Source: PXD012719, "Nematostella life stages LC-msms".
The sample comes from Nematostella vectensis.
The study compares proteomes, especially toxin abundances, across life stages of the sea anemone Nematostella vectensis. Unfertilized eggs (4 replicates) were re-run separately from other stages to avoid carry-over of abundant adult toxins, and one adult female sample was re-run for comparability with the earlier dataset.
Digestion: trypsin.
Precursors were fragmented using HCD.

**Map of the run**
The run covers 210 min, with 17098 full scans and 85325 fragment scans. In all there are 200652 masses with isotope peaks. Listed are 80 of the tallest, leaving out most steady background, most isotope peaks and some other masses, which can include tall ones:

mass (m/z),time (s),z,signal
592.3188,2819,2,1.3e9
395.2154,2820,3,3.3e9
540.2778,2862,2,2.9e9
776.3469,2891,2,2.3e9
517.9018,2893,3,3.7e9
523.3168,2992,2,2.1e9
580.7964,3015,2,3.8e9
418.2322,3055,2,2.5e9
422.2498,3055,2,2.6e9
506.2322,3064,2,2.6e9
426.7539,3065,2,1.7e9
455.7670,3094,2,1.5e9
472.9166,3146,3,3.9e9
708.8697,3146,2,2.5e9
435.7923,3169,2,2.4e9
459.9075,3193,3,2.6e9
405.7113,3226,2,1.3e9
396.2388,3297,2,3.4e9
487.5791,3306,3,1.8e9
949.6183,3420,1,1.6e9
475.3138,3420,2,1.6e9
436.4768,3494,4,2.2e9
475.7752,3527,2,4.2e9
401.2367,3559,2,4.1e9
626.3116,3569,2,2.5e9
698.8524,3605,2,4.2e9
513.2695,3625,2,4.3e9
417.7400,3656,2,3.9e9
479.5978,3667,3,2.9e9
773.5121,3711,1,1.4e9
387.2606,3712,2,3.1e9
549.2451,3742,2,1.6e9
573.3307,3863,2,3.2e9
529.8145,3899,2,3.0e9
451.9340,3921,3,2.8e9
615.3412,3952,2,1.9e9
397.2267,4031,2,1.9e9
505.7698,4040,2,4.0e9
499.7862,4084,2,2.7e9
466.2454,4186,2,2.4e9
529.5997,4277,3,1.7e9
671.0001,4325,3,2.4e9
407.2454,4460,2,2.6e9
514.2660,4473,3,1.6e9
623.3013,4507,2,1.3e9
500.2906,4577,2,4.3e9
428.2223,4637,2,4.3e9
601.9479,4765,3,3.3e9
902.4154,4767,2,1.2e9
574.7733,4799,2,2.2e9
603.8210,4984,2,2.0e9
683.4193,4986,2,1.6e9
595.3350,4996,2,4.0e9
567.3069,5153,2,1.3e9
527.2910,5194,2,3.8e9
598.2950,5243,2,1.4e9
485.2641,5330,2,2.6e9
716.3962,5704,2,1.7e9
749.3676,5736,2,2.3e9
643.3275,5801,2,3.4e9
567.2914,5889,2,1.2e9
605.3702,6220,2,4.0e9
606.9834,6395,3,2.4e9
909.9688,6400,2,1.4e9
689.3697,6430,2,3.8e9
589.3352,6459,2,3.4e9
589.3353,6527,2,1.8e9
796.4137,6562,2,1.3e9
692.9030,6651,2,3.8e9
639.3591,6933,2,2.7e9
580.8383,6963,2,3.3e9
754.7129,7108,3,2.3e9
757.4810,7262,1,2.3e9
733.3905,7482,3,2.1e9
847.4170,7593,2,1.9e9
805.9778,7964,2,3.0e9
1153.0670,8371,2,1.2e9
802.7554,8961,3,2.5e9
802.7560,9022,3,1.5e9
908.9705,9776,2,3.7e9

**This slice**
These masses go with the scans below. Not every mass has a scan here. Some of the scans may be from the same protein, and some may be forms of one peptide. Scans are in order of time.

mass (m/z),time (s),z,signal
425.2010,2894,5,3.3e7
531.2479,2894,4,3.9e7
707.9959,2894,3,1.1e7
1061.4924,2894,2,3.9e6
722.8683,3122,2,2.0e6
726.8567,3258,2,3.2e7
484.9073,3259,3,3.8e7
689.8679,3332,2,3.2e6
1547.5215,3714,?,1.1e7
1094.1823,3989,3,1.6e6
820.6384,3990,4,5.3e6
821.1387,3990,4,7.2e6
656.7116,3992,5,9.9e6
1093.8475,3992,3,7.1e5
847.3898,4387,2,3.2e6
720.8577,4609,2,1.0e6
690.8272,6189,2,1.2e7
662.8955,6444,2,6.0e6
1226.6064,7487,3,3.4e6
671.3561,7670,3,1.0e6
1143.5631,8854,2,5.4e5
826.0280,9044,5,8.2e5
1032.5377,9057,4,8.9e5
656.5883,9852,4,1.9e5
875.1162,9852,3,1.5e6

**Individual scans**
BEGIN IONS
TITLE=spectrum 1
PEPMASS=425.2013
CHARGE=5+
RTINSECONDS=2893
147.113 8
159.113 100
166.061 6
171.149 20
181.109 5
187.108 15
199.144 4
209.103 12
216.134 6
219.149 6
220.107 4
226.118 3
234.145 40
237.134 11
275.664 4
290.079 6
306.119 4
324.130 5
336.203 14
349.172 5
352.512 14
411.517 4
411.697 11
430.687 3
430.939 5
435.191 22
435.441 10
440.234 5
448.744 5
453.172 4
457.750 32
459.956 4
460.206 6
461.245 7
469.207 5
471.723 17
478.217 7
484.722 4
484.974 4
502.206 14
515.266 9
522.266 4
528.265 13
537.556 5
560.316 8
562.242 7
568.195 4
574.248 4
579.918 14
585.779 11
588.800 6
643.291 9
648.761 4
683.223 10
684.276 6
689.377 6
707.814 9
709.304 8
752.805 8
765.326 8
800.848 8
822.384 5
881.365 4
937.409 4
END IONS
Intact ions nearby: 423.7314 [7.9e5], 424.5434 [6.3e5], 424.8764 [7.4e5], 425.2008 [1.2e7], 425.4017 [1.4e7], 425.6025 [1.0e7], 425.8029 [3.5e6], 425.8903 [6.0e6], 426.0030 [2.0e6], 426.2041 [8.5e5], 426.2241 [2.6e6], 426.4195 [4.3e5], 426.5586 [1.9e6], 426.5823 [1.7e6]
Peptide matches: {"SVVVHADEDDLGRGGHEDSK": "99%"}
Fragment annotation: {"y1": 147.113, "a2": 159.113, "int VV-CO": 171.149, "int HA-CO": 181.109, "b2": 187.108, "int VV": 199.144, "int HA": 209.103, "y2-H2O": 216.134, "y2": 234.145, "int VH": 237.134, "int HAD": 324.130, "int VVH": 336.203, "y3": 349.172, "y10 3+": 352.512, "int HADE": 453.172, "y4-H2O": 460.206, "y9 2+": 471.723, "y4": 478.217, "y10 2+": 528.265, "y16 3+": 579.918, "y11 2+": 585.779, "y12 2+": 643.291, "y13 2+": 707.814, "y14 2+": 765.326, "y15 2+": 800.848}

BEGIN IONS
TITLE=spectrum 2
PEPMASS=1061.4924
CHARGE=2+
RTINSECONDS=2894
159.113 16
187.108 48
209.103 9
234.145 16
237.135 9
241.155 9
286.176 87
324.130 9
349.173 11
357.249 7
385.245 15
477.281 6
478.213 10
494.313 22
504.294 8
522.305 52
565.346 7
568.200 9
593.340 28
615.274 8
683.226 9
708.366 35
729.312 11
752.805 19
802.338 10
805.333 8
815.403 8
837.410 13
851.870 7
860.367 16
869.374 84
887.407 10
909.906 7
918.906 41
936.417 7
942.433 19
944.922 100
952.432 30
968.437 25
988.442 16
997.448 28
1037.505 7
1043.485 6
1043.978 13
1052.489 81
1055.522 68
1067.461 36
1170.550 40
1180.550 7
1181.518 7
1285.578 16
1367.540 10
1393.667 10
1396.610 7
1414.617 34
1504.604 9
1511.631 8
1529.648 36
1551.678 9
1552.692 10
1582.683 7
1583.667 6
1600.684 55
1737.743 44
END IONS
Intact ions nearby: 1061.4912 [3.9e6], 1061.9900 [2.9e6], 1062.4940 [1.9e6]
The same neutral mass as scan 1, in a different charge state and at about the same time. Recurring here: that scan's b2, y2, y3 and y4.
Peptide matches: {"SVVVHADEDDLGRGGHEDSK": "99%"}
Fragment annotation: {"a2": 159.113, "b2": 187.108, "int HA": 209.103, "y2": 234.145, "int VH": 237.135, "b3": 286.176, "int HAD": 324.130, "y3": 349.173, "a4": 357.249, "b4": 385.245, "y4": 478.213, "b5-H2O": 504.294, "b5": 522.305, "a6": 565.346, "b6": 593.340, "y5": 615.274, "b7": 708.366, "y7": 729.312, "b8": 837.410, "y16-H2O 2+": 860.367, "y16 2+": 869.374, "b17 2+": 887.407, "y17-H2O 2+": 909.906, "y17 2+": 918.906, "b18-NH3 2+": 936.417, "y9": 942.433, "b18 2+": 944.922, "b9": 952.432, "y18 2+": 968.437, "b19 2+": 988.442, "y10-H2O": 1037.505, "parent-H2O 2+": 1052.489, "y10": 1055.522, "b10": 1067.461, "y11": 1170.550, "b11": 1180.550, "y12": 1285.578, "b13": 1393.667, "y13-H2O": 1396.610, "y13": 1414.617, "y14-H2O": 1511.631, "y14": 1529.648, "y15-H2O": 1582.683, "y15-NH3": 1583.667, "y15": 1600.684, "y16": 1737.743}

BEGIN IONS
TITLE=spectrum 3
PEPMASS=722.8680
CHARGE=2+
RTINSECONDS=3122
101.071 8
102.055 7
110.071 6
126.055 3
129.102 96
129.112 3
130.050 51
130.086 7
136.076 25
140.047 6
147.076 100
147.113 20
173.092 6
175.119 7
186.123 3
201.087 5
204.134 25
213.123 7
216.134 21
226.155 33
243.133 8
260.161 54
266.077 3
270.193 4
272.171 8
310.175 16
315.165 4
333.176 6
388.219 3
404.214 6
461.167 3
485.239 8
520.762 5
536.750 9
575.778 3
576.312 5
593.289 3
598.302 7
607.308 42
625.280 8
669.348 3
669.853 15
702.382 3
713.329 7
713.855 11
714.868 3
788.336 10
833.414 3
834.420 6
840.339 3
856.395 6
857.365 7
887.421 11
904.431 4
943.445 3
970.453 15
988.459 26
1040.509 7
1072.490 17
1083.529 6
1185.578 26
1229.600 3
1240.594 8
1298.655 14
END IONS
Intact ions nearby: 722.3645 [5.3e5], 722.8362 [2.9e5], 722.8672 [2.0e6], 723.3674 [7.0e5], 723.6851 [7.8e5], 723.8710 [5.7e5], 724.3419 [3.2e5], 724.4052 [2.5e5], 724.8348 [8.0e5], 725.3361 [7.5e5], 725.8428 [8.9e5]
Peptide matches: {"RIPEC[Carbamidomethyl]EALAAEGK as its M+1 isotope": "90%"}
Fragment annotation: {"Imm-E": 102.055, "y1-H2O": 129.102, "a1": 129.112, "y1-NH3": 130.086, "y1": 147.113, "y2-H2O": 186.123, "y2": 204.134, "b2": 270.193, "y3-H2O": 315.165, "y3": 333.176, "y4": 404.214, "b8 2+": 485.239, "b9 2+": 520.762, "parent-NH3 2+": 713.855, "b7": 856.395, "b9": 1040.509, "b11": 1240.594}

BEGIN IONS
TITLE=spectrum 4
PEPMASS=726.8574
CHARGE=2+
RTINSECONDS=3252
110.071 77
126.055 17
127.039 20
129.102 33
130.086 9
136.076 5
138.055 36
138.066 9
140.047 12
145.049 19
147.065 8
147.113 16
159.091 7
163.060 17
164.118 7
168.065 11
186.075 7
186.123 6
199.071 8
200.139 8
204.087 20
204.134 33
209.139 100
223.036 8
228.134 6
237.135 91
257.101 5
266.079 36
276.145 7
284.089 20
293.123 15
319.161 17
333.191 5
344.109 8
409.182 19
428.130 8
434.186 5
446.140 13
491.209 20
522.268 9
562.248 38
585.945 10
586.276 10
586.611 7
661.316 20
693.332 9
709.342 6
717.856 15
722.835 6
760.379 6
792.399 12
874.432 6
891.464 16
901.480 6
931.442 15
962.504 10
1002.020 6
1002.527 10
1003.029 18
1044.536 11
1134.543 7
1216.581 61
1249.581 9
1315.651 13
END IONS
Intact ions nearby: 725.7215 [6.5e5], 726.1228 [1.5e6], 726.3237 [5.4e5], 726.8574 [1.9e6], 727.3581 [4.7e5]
Peptide matches: {"HVGDLGNVVAGDDGK": "99%"}
Fragment annotation: {"Imm-H": 110.071, "y1-H2O": 129.102, "y1-NH3": 130.086, "y1": 147.113, "y2-H2O": 186.123, "y2": 204.134, "a2": 209.139, "int VAG": 228.134, "b2": 237.135, "b3-H2O": 276.145, "y3": 319.161, "b4": 409.182, "y4": 434.186, "y5": 491.209, "b5": 522.268, "y6": 562.248, "y7": 661.316, "b7": 693.332, "parent-H2O 2+": 717.856, "y8": 760.379, "b8": 792.399, "y9": 874.432, "b9": 891.464, "y10": 931.442, "b10": 962.504, "y11": 1044.536, "b12": 1134.543, "y13": 1216.581, "b13": 1249.581, "y14": 1315.651}

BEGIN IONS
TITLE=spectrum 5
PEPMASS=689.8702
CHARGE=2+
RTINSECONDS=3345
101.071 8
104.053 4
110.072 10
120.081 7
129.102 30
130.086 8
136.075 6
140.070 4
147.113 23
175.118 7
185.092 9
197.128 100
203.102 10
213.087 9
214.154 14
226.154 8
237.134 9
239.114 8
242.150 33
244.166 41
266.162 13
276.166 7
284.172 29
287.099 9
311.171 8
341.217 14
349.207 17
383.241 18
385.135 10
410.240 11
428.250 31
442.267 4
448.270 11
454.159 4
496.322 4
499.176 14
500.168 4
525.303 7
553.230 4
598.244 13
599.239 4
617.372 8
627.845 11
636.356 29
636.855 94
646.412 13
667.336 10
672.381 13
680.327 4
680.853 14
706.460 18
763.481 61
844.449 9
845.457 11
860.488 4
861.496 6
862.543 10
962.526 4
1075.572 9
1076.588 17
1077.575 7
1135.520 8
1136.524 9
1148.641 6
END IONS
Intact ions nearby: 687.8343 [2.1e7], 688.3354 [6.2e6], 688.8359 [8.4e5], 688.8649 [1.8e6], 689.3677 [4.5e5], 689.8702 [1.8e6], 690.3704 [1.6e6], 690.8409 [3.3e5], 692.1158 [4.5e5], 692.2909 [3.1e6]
Peptide matches: {"ETGDNVGPLIVHK": "99%"}
Fragment annotation: {"Imm-H": 110.072, "y1-H2O": 129.102, "y1-NH3": 130.086, "y1": 147.113, "a2": 203.102, "b2-H2O": 213.087, "y2-H2O": 266.162, "y2": 284.172, "int GDN": 287.099, "y3": 383.241, "b4-H2O": 385.135, "y4": 496.322, "b5-H2O": 499.176, "b6-H2O": 598.244, "y6": 706.460, "y7": 763.481, "y8": 862.543, "y11": 1148.641}

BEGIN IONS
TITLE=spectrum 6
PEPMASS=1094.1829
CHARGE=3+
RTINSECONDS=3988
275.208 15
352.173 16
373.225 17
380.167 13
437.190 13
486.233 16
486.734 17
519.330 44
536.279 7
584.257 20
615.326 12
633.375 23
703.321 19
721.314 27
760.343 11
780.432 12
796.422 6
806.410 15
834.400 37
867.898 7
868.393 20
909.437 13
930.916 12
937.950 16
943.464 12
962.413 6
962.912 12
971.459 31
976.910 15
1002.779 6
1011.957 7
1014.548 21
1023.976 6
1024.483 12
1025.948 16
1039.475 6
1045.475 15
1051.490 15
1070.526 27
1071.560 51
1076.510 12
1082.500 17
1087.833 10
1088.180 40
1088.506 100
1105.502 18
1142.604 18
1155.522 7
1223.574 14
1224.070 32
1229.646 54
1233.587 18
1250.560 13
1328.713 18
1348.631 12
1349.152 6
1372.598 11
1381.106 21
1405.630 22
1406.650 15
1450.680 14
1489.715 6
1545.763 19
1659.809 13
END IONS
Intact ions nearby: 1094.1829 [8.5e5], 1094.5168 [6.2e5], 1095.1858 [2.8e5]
Peptide matches: {"AGNHGFHIHVYGDNTNGC[Carbamidomethyl]VSAGPHFNPFKK as its M+1 isotope": "99%"}
Fragment annotation: {"y2": 275.208, "a4": 352.173, "int PFK": 373.225, "b4": 380.167, "b5": 437.190, "b9 2+": 486.233, "b9 2+ isotope": 486.734, "y4": 519.330, "b6": 584.257, "y11 2+": 615.326, "y5": 633.375, "b13 2+": 703.321, "b7": 721.314, "b14 2+": 760.343, "y6": 780.432, "a8": 806.410, "b8": 834.400, "b16 2+": 867.898, "b16 2+ isotope": 868.393, "y17 2+": 937.950, "a9": 943.464, "b9": 971.459, "y8": 1014.548, "y19 2+": 1023.976, "y19 2+ isotope": 1024.483, "b19 2+": 1025.948, "b10": 1070.526, "y9": 1071.560, "parent-H2O 3+": 1087.833, "parent-NH3 3+": 1088.180, "parent-NH3 3+ isotope": 1088.506, "y20 2+": 1105.502, "y10": 1142.604, "y22 2+": 1223.574, "y22 2+ isotope": 1224.070, "y11": 1229.646, "b11": 1233.587, "b24 2+": 1250.560, "y12": 1328.713, "y24 2+": 1348.631, "b26-NH3 2+": 1372.598, "b26 2+": 1381.106, "b13": 1405.630, "y26 2+": 1450.680, "y14": 1545.763, "y15": 1659.809}

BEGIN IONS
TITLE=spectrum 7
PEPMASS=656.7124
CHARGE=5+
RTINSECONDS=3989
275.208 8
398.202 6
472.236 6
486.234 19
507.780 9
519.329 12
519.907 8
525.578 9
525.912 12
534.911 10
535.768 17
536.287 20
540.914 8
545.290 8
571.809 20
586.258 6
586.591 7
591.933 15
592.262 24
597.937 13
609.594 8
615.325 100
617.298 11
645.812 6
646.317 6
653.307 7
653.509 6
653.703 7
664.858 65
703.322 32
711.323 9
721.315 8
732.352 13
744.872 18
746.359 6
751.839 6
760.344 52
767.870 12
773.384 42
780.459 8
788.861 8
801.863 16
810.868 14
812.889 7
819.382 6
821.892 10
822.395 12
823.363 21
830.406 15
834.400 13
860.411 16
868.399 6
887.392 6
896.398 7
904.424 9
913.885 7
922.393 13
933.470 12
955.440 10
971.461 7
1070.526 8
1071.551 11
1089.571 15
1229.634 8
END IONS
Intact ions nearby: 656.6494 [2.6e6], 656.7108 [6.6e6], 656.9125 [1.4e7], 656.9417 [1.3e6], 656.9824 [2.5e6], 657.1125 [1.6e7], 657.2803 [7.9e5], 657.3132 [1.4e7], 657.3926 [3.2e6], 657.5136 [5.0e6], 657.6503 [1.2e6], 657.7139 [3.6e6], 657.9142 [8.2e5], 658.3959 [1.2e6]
Peptide matches: {"AGNHGFHIHVYGDNTNGC[Carbamidomethyl]VSAGPHFNPFKK": "99%"}
Fragment annotation: {"y2": 275.208, "b9 2+": 486.234, "y8 2+": 507.780, "y4": 519.329, "b10 2+": 535.768, "y9 2+": 536.287, "b15 3+": 540.914, "y10 2+": 571.809, "b17 3+": 597.937, "y11 2+": 615.325, "b11 2+": 617.298, "b12 2+": 645.812, "b12 2+ isotope": 646.317, "parent-NH3 5+": 653.307, "parent-NH3 5+ isotope": 653.509, "y12 2+": 664.858, "b13 2+": 703.322, "b7": 721.315, "y13 2+": 744.872, "b14 2+": 760.344, "y14 2+": 773.384, "b15-H2O 2+": 801.863, "b15 2+": 810.868, "y15-NH3 2+": 821.892, "y15-NH3 2+ isotope": 822.395, "y15 2+": 830.406, "b8": 834.400, "b17-H2O 2+": 887.392, "b17 2+": 896.398, "b9": 971.461, "b10": 1070.526, "y11": 1229.634}

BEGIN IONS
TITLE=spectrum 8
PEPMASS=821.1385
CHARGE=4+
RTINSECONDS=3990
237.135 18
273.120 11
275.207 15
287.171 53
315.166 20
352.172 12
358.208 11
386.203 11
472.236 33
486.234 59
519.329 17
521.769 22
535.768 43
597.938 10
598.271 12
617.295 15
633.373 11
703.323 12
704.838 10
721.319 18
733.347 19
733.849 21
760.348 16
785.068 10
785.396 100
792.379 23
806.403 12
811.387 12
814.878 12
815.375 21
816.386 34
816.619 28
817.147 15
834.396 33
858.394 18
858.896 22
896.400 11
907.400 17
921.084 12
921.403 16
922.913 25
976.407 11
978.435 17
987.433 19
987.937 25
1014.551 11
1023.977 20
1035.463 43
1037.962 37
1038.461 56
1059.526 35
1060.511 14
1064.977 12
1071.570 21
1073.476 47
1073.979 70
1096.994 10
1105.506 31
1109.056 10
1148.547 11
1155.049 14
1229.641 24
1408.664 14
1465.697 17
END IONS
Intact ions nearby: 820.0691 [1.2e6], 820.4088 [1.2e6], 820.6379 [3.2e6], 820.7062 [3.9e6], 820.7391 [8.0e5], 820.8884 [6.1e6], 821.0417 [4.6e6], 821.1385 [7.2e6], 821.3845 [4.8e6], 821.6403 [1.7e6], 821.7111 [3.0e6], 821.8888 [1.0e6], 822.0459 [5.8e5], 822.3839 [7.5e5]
Peptide matches: {"AGNHGFHIHVYGDNTNGC[Carbamidomethyl]VSAGPHFNPFKK as its M+2 isotope": "99%"}
Fragment annotation: {"int TNG": 273.120, "y2": 275.207, "int VSAG": 315.166, "b9 2+": 486.234, "y4": 519.329, "b10 2+": 535.768, "b17 3+": 597.938, "b17 3+ isotope": 598.271, "b11 2+": 617.295, "y5": 633.373, "b13 2+": 703.323, "b7": 721.319, "b14 2+": 760.348, "a8": 806.403, "parent-NH3 4+": 816.386, "b8": 834.396, "b16-H2O 2+": 858.896, "b17 2+": 896.400, "b26 3+": 921.084, "b18 2+": 976.407, "y8": 1014.551, "y19 2+": 1023.977, "y9": 1071.570, "y20-NH3 2+": 1096.994, "y20 2+": 1105.506, "y21 2+": 1155.049, "y11": 1229.641}

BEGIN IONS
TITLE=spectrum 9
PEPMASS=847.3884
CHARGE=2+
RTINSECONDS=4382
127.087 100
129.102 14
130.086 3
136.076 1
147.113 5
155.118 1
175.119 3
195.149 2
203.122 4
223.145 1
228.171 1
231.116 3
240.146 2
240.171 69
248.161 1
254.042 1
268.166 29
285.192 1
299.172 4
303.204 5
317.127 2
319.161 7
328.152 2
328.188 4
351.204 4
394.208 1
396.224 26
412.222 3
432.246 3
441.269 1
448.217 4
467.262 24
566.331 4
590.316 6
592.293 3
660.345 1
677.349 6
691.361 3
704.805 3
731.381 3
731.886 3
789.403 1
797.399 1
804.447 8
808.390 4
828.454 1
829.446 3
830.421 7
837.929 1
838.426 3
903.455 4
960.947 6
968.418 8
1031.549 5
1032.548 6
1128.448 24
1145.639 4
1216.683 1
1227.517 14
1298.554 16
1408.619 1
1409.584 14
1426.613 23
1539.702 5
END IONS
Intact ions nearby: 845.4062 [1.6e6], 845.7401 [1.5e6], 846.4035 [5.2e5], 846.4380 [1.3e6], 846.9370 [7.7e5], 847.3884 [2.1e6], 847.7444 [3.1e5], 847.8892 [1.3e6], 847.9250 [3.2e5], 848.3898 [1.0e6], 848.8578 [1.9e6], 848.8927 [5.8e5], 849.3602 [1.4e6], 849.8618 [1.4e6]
Peptide matches: {"[Carbamidomethyl]-PIQAVC[Carbamidomethyl]C[Carbamidomethyl]MSGTEGVK": "70%"}
Fragment annotation: {"a1": 127.087, "y1-H2O": 129.102, "y1-NH3": 130.086, "y1": 147.113, "y2-H2O": 228.171, "a2": 240.171, "b2": 268.166, "y3-H2O": 285.192, "int QAV": 299.172, "y3": 303.204, "b3": 396.224, "y4": 432.246, "b4": 467.262, "b5": 566.331, "y6": 590.316, "y7": 677.349, "y13-H2O 2+": 704.805, "y8": 808.390, "y9": 968.418, "y10": 1128.448, "y11": 1227.517, "y12": 1298.554, "y13-NH3": 1409.584, "y13": 1426.613, "y14": 1539.702}

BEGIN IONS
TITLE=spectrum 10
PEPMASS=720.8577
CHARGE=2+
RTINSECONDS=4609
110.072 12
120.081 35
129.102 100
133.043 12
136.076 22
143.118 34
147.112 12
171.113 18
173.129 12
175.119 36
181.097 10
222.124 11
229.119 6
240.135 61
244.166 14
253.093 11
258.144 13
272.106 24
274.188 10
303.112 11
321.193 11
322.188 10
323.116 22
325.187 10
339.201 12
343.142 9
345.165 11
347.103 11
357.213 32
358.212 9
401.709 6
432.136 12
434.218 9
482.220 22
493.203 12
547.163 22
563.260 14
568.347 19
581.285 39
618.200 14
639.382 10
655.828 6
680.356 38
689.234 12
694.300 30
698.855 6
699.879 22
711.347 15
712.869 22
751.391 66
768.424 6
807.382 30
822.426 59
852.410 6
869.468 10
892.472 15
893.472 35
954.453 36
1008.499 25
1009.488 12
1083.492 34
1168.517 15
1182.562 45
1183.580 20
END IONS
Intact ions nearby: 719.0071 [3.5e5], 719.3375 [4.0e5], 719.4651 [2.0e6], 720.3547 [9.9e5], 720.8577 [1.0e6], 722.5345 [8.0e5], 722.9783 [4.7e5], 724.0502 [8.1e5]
Peptide matches: {"EKVEFIMEQMR as its M+1 isotope": "99%"}
Fragment annotation: {"Imm-F": 120.081, "y1": 175.119, "b2-H2O": 240.135, "b2": 258.144, "b3-H2O": 339.201, "b3": 357.213, "y3": 434.218, "y4": 563.260, "y10 2+": 655.828, "y5": 694.300, "parent-H2O 2+": 711.347, "y6": 807.382, "y7": 954.453, "y8": 1083.492, "y9": 1182.562}

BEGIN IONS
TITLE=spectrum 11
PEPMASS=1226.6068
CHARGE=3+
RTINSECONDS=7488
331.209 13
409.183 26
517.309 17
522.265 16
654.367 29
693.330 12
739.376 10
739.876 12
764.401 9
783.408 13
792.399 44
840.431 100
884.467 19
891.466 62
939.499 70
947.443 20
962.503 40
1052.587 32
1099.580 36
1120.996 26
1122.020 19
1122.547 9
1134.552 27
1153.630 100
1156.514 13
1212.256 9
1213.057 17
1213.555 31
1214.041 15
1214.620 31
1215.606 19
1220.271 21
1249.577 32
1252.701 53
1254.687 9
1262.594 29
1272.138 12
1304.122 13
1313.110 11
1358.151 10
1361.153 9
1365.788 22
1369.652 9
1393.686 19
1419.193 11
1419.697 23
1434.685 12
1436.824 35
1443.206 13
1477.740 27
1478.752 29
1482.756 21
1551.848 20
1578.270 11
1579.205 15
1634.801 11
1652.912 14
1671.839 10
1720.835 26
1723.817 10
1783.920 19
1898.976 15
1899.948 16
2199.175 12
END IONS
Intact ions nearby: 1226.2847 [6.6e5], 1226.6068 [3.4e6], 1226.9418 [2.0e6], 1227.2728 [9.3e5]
Peptide matches: {"HVGDLGNVVAGDDGKAC[Carbamidomethyl]IDMTDALVTLVGEHSVVGR as its M+1 isotope": "99%"}
Fragment annotation: {"y3": 331.209, "b4": 409.183, "y5": 517.309, "b5": 522.265, "y6": 654.367, "b7": 693.330, "a8": 764.401, "y7": 783.408, "b8": 792.399, "y8": 840.431, "b9": 891.466, "y9": 939.499, "b19 2+": 947.443, "b10": 962.503, "y10": 1052.587, "b22 2+": 1120.996, "b12": 1134.552, "y11": 1153.630, "b23 2+": 1156.514, "b24 2+": 1213.057, "b24 2+ isotope": 1213.555, "y23 2+": 1214.620, "parent-H2O 3+": 1220.271, "b13": 1249.577, "y12": 1252.701, "b25 2+": 1262.594, "y24 2+": 1272.138, "b26-H2O 2+": 1304.122, "b26 2+": 1313.110, "y26 2+": 1358.151, "b27-NH3 2+": 1361.153, "y13": 1365.788, "b27 2+": 1369.652, "y27 2+": 1393.686, "b28 2+": 1419.193, "b28 2+ isotope": 1419.697, "b15": 1434.685, "y14": 1436.824, "y28 2+": 1443.206, "y15": 1551.848, "y31 2+": 1578.270, "y32 2+": 1634.801, "y16": 1652.912, "y34 2+": 1720.835, "y17": 1783.920, "y18": 1898.976}

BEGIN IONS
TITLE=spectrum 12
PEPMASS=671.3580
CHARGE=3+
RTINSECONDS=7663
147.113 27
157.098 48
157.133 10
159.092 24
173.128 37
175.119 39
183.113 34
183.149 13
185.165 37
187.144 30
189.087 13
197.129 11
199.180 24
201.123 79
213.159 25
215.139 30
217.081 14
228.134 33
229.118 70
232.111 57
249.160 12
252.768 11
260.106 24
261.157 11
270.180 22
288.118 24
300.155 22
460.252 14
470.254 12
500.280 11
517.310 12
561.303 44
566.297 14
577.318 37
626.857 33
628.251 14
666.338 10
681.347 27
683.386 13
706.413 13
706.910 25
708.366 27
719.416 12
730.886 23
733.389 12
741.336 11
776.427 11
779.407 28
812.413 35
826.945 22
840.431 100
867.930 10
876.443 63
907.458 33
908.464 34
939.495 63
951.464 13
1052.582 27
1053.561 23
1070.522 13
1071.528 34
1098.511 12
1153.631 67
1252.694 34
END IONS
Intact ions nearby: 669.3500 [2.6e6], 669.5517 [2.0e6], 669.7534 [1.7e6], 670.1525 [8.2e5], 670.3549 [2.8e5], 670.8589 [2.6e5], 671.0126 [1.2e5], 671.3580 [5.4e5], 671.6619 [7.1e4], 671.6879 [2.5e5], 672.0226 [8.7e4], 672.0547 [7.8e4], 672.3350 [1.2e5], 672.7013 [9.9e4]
Peptide matches: {"IDMTDALVTLVGEHSVVGR": "99%"}
Fragment annotation: {"y1": 175.119, "a2": 201.123, "b2": 229.118, "int LVG": 270.180, "int TDA": 288.118, "int DAL": 300.155, "y9 2+": 470.254, "y5-NH3": 500.280, "y5": 517.310, "y11 2+": 577.318, "y12 2+": 626.857, "y13 2+": 683.386, "y15 2+": 776.427, "y16 2+": 826.945, "y8": 840.431, "y9": 939.495, "y10": 1052.582, "y11": 1153.631, "y12": 1252.694}

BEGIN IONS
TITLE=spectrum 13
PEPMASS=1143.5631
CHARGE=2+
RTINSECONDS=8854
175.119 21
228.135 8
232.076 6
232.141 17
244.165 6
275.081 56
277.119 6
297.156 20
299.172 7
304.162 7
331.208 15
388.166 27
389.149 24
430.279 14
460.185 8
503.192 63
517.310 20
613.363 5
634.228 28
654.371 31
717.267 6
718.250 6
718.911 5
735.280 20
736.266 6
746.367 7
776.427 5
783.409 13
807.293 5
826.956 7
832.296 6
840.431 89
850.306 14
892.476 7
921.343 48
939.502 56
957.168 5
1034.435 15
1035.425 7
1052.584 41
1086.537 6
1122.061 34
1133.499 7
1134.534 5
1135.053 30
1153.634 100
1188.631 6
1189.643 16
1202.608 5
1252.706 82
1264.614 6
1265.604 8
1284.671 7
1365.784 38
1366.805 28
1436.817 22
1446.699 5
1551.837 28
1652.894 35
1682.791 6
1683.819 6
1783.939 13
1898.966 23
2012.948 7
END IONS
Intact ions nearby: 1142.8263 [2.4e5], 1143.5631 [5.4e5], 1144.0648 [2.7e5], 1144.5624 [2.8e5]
Compared with scan 12, the neutral mass is about 274.06 Da heavier. Shared peaks include scan 12's y5, y8, y9, y10, y11, y12, y15 2+ and y16 2+.
Peptide matches: {"[Carbamyl]-AC[Carbamidomethyl]IDMTDALVTLVGEHSVVGR": "90%"}
Fragment annotation: {"y1": 175.119, "y2": 232.141, "b2": 275.081, "y3": 331.208, "b3": 388.166, "int C[Carbamidomethyl]ID": 389.149, "y4": 430.279, "b4": 503.192, "y5": 517.310, "b5": 634.228, "y6": 654.371, "b6-H2O": 717.267, "y14 2+": 718.911, "b6": 735.280, "y15 2+": 776.427, "y7": 783.409, "y16 2+": 826.956, "b7-H2O": 832.296, "y8": 840.431, "b7": 850.306, "y17 2+": 892.476, "b8": 921.343, "y9": 939.502, "b9": 1034.435, "y10": 1052.584, "y20 2+": 1086.537, "b10": 1133.499, "parent-NH3 2+": 1135.053, "y11": 1153.634, "y12": 1252.706, "y13": 1365.784, "y14": 1436.817, "b13": 1446.699, "y15": 1551.837, "y16": 1652.894, "y17": 1783.939, "y18": 1898.966}

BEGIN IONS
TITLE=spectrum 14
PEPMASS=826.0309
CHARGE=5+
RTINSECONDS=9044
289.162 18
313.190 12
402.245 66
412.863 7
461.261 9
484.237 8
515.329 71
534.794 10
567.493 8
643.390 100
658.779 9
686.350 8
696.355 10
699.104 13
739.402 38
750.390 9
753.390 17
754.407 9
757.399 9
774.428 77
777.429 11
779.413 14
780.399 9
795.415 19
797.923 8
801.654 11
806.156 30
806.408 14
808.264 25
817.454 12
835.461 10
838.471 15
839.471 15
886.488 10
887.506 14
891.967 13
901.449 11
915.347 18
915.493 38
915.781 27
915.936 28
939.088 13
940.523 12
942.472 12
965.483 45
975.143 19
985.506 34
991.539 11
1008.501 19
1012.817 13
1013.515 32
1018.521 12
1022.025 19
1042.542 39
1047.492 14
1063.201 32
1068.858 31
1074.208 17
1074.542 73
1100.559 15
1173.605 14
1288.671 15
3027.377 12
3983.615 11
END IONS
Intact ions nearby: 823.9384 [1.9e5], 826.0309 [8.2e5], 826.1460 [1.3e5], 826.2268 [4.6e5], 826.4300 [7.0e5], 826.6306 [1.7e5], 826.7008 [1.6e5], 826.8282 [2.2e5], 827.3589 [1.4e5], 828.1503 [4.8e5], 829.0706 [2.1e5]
Peptide matches: {"IDRPSGIVTFSSNKSPNEILNEWSHNLTTLMQLLNR as its M+1 isotope": "85%"}
Fragment annotation: {"y2": 289.162, "y3": 402.245, "b9-H2O 2+": 461.261, "y4": 515.329, "b10-H2O 2+": 534.794, "y5": 643.390, "b7": 739.402, "b21 3+": 757.399, "y6": 774.428, "b15 2+": 795.415, "b8": 838.471, "b8 isotope": 839.471, "y7": 887.506, "b17-H2O 2+": 891.967, "b18 2+": 965.483, "b26 3+": 975.143, "y16 2+": 985.506, "b19-NH3 2+": 1013.515, "b19 2+": 1022.025, "b11": 1173.605}

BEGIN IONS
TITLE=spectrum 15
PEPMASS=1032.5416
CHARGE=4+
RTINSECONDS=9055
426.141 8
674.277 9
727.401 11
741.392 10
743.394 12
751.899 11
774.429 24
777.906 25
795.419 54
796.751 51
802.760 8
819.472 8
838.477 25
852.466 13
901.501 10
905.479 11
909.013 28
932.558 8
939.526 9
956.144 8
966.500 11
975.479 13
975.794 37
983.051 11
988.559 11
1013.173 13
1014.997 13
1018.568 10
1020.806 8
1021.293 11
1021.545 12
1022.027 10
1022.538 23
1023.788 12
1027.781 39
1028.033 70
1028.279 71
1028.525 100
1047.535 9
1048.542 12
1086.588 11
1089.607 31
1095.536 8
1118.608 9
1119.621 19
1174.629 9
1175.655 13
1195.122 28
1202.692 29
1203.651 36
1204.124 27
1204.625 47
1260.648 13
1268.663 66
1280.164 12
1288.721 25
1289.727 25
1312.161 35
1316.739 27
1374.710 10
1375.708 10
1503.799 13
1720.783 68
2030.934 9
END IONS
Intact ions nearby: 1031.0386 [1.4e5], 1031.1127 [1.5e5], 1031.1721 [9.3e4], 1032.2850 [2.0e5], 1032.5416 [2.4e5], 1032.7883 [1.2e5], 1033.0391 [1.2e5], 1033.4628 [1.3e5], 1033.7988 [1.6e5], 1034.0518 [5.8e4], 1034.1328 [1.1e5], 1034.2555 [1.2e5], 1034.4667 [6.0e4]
Peptide matches: {"IDRPSGIVTFSSNKSPNEILNEWSHNLTTLMQLLNR as its M+2 isotope": "90%"}
Fragment annotation: {"y12 2+": 727.401, "b14-NH3 2+": 743.394, "b14 2+": 751.899, "y6": 774.429, "b15 2+": 795.419, "b8": 838.477, "b9": 939.526, "y8": 988.559, "b19 2+": 1022.027, "parent-NH3 4+": 1027.781, "parent-NH3 4+ isotope": 1028.033, "parent-NH3 4+ 2nd isotope": 1028.279, "parent-NH3 4+ 3rd isotope": 1028.525, "b10": 1086.588, "y9": 1089.607, "y10": 1202.692, "b12": 1260.648, "y21 2+": 1268.663, "y22 2+": 1312.161, "y11": 1316.739, "b13": 1374.710, "parent 3+": 1375.708}

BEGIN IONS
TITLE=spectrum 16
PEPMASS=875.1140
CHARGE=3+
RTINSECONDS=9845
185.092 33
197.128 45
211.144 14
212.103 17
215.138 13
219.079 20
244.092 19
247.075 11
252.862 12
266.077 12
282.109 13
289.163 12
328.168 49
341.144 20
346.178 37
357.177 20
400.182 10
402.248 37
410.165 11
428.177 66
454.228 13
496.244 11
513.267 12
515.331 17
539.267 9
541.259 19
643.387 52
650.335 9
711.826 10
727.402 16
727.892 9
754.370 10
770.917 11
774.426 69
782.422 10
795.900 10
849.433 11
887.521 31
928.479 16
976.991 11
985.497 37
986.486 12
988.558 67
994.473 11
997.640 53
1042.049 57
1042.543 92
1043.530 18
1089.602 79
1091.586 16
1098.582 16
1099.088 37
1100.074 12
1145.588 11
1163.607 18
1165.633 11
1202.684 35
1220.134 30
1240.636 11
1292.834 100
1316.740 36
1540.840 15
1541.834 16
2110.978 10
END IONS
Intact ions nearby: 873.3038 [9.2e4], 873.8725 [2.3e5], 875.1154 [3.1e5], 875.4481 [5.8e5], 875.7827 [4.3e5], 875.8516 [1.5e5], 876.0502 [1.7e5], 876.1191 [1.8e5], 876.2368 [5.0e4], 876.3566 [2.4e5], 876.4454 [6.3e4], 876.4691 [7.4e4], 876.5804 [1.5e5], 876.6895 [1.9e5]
Peptide matches: {"SPNEILNEWSHNLTTLMQLLNR": "99%"}
Fragment annotation: {"b2": 185.092, "int LT-H2O": 197.128, "int PN": 212.103, "int LT": 215.138, "int NE": 244.092, "b3-NH3": 282.109, "y2": 289.163, "int TLM-H2O": 328.168, "int PNE": 341.144, "int TLM": 346.178, "int NEI": 357.177, "a4": 400.182, "y3": 402.248, "b4-H2O": 410.165, "b4": 428.177, "int PNEI": 454.228, "a5": 513.267, "y4": 515.331, "b5": 541.259, "y5": 643.387, "y12 2+": 727.402, "y13 2+": 770.917, "y6": 774.426, "y7": 887.521, "y15 2+": 928.479, "y16-NH3 2+": 976.991, "y16 2+": 985.497, "y8": 988.558, "y17 2+": 1042.049, "y17 2+ isotope": 1042.543, "y9": 1089.602, "y18 2+": 1098.582, "y18 2+ isotope": 1099.088, "y10": 1202.684, "y20 2+": 1220.134, "y11": 1316.740, "y13": 1540.840, "y13 isotope": 1541.834}

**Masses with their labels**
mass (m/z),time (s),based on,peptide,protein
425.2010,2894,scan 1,SVVVHADEDDLGRGGHEDSK,Superoxide dismutase [Cu-Zn] (A7S2P2)
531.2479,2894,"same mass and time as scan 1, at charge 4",SVVVHADEDDLGRGGHEDSK,Superoxide dismutase [Cu-Zn] (A7S2P2)
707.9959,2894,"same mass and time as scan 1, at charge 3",SVVVHADEDDLGRGGHEDSK,Superoxide dismutase [Cu-Zn] (A7S2P2)
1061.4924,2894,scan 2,SVVVHADEDDLGRGGHEDSK,Superoxide dismutase [Cu-Zn] (A7S2P2)
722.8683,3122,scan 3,RIPEC[Carbamidomethyl]EALAAEGK as its M+1 isotope,PCI domain-containing protein (A7SCN9)
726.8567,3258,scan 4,HVGDLGNVVAGDDGK,Superoxide dismutase [Cu-Zn] (A7S2P2)
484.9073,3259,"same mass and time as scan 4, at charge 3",HVGDLGNVVAGDDGK,Superoxide dismutase [Cu-Zn] (A7S2P2)
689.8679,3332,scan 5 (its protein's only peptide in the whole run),ETGDNVGPLIVHK,Iron-binding zinc finger CDGSH type domain-containing protein (A7T1B0) (rests on one peptide)
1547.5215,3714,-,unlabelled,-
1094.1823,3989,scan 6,AGNHGFHIHVYGDNTNGC[Carbamidomethyl]VSAGPHFNPFKK as its M+1 isotope,Superoxide dismutase [Cu-Zn] (A7S2P2)
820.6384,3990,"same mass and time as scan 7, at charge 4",AGNHGFHIHVYGDNTNGC[Carbamidomethyl]VSAGPHFNPFKK,Superoxide dismutase [Cu-Zn] (A7S2P2)
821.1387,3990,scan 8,AGNHGFHIHVYGDNTNGC[Carbamidomethyl]VSAGPHFNPFKK as its M+2 isotope,Superoxide dismutase [Cu-Zn] (A7S2P2)
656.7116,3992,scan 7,AGNHGFHIHVYGDNTNGC[Carbamidomethyl]VSAGPHFNPFKK,Superoxide dismutase [Cu-Zn] (A7S2P2)
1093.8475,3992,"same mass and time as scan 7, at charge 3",AGNHGFHIHVYGDNTNGC[Carbamidomethyl]VSAGPHFNPFKK,Superoxide dismutase [Cu-Zn] (A7S2P2)
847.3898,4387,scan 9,[Carbamidomethyl]-PIQAVC[Carbamidomethyl]C[Carbamidomethyl]MSGTEGVK (uncertain),"Superoxide dismutase [Cu-Zn] (A7S2P2), if the peptide is right"
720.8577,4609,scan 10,EKVEFIMEQMR as its M+1 isotope,PCI domain-containing protein (A7SCN9)
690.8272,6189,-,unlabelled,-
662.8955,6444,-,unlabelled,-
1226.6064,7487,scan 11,HVGDLGNVVAGDDGKAC[Carbamidomethyl]IDMTDALVTLVGEHSVVGR as its M+1 isotope,Superoxide dismutase [Cu-Zn] (A7S2P2)
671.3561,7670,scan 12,IDMTDALVTLVGEHSVVGR,Superoxide dismutase [Cu-Zn] (A7S2P2)
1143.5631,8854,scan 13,[Carbamyl]-AC[Carbamidomethyl]IDMTDALVTLVGEHSVVGR,Superoxide dismutase [Cu-Zn] (A7S2P2)
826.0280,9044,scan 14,IDRPSGIVTFSSNKSPNEILNEWSHNLTTLMQLLNR as its M+1 isotope,PCI domain-containing protein (A7SCN9)
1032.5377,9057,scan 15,IDRPSGIVTFSSNKSPNEILNEWSHNLTTLMQLLNR as its M+2 isotope,PCI domain-containing protein (A7SCN9)
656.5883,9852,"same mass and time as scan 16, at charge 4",SPNEILNEWSHNLTTLMQLLNR,PCI domain-containing protein (A7SCN9)
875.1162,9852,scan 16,SPNEILNEWSHNLTTLMQLLNR,PCI domain-containing protein (A7SCN9)

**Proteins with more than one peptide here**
- Scans 1, 2, 4, 6, 7, 8, 11, 12 and 13: 6 peptides of Superoxide dismutase [Cu-Zn] (NEMVEDRAFT_v1g165732, A7S2P2). These scans cover residues 41-70 and 81-136 of its 156 residues. Scan 9 may belong here too.
- Scans 3, 10, 14, 15 and 16: 4 peptides of PCI domain-containing protein (NEMVEDRAFT_v1g113443, A7SCN9). These scans cover residues 19-31, 174-184 and 395-430 of its 446 residues.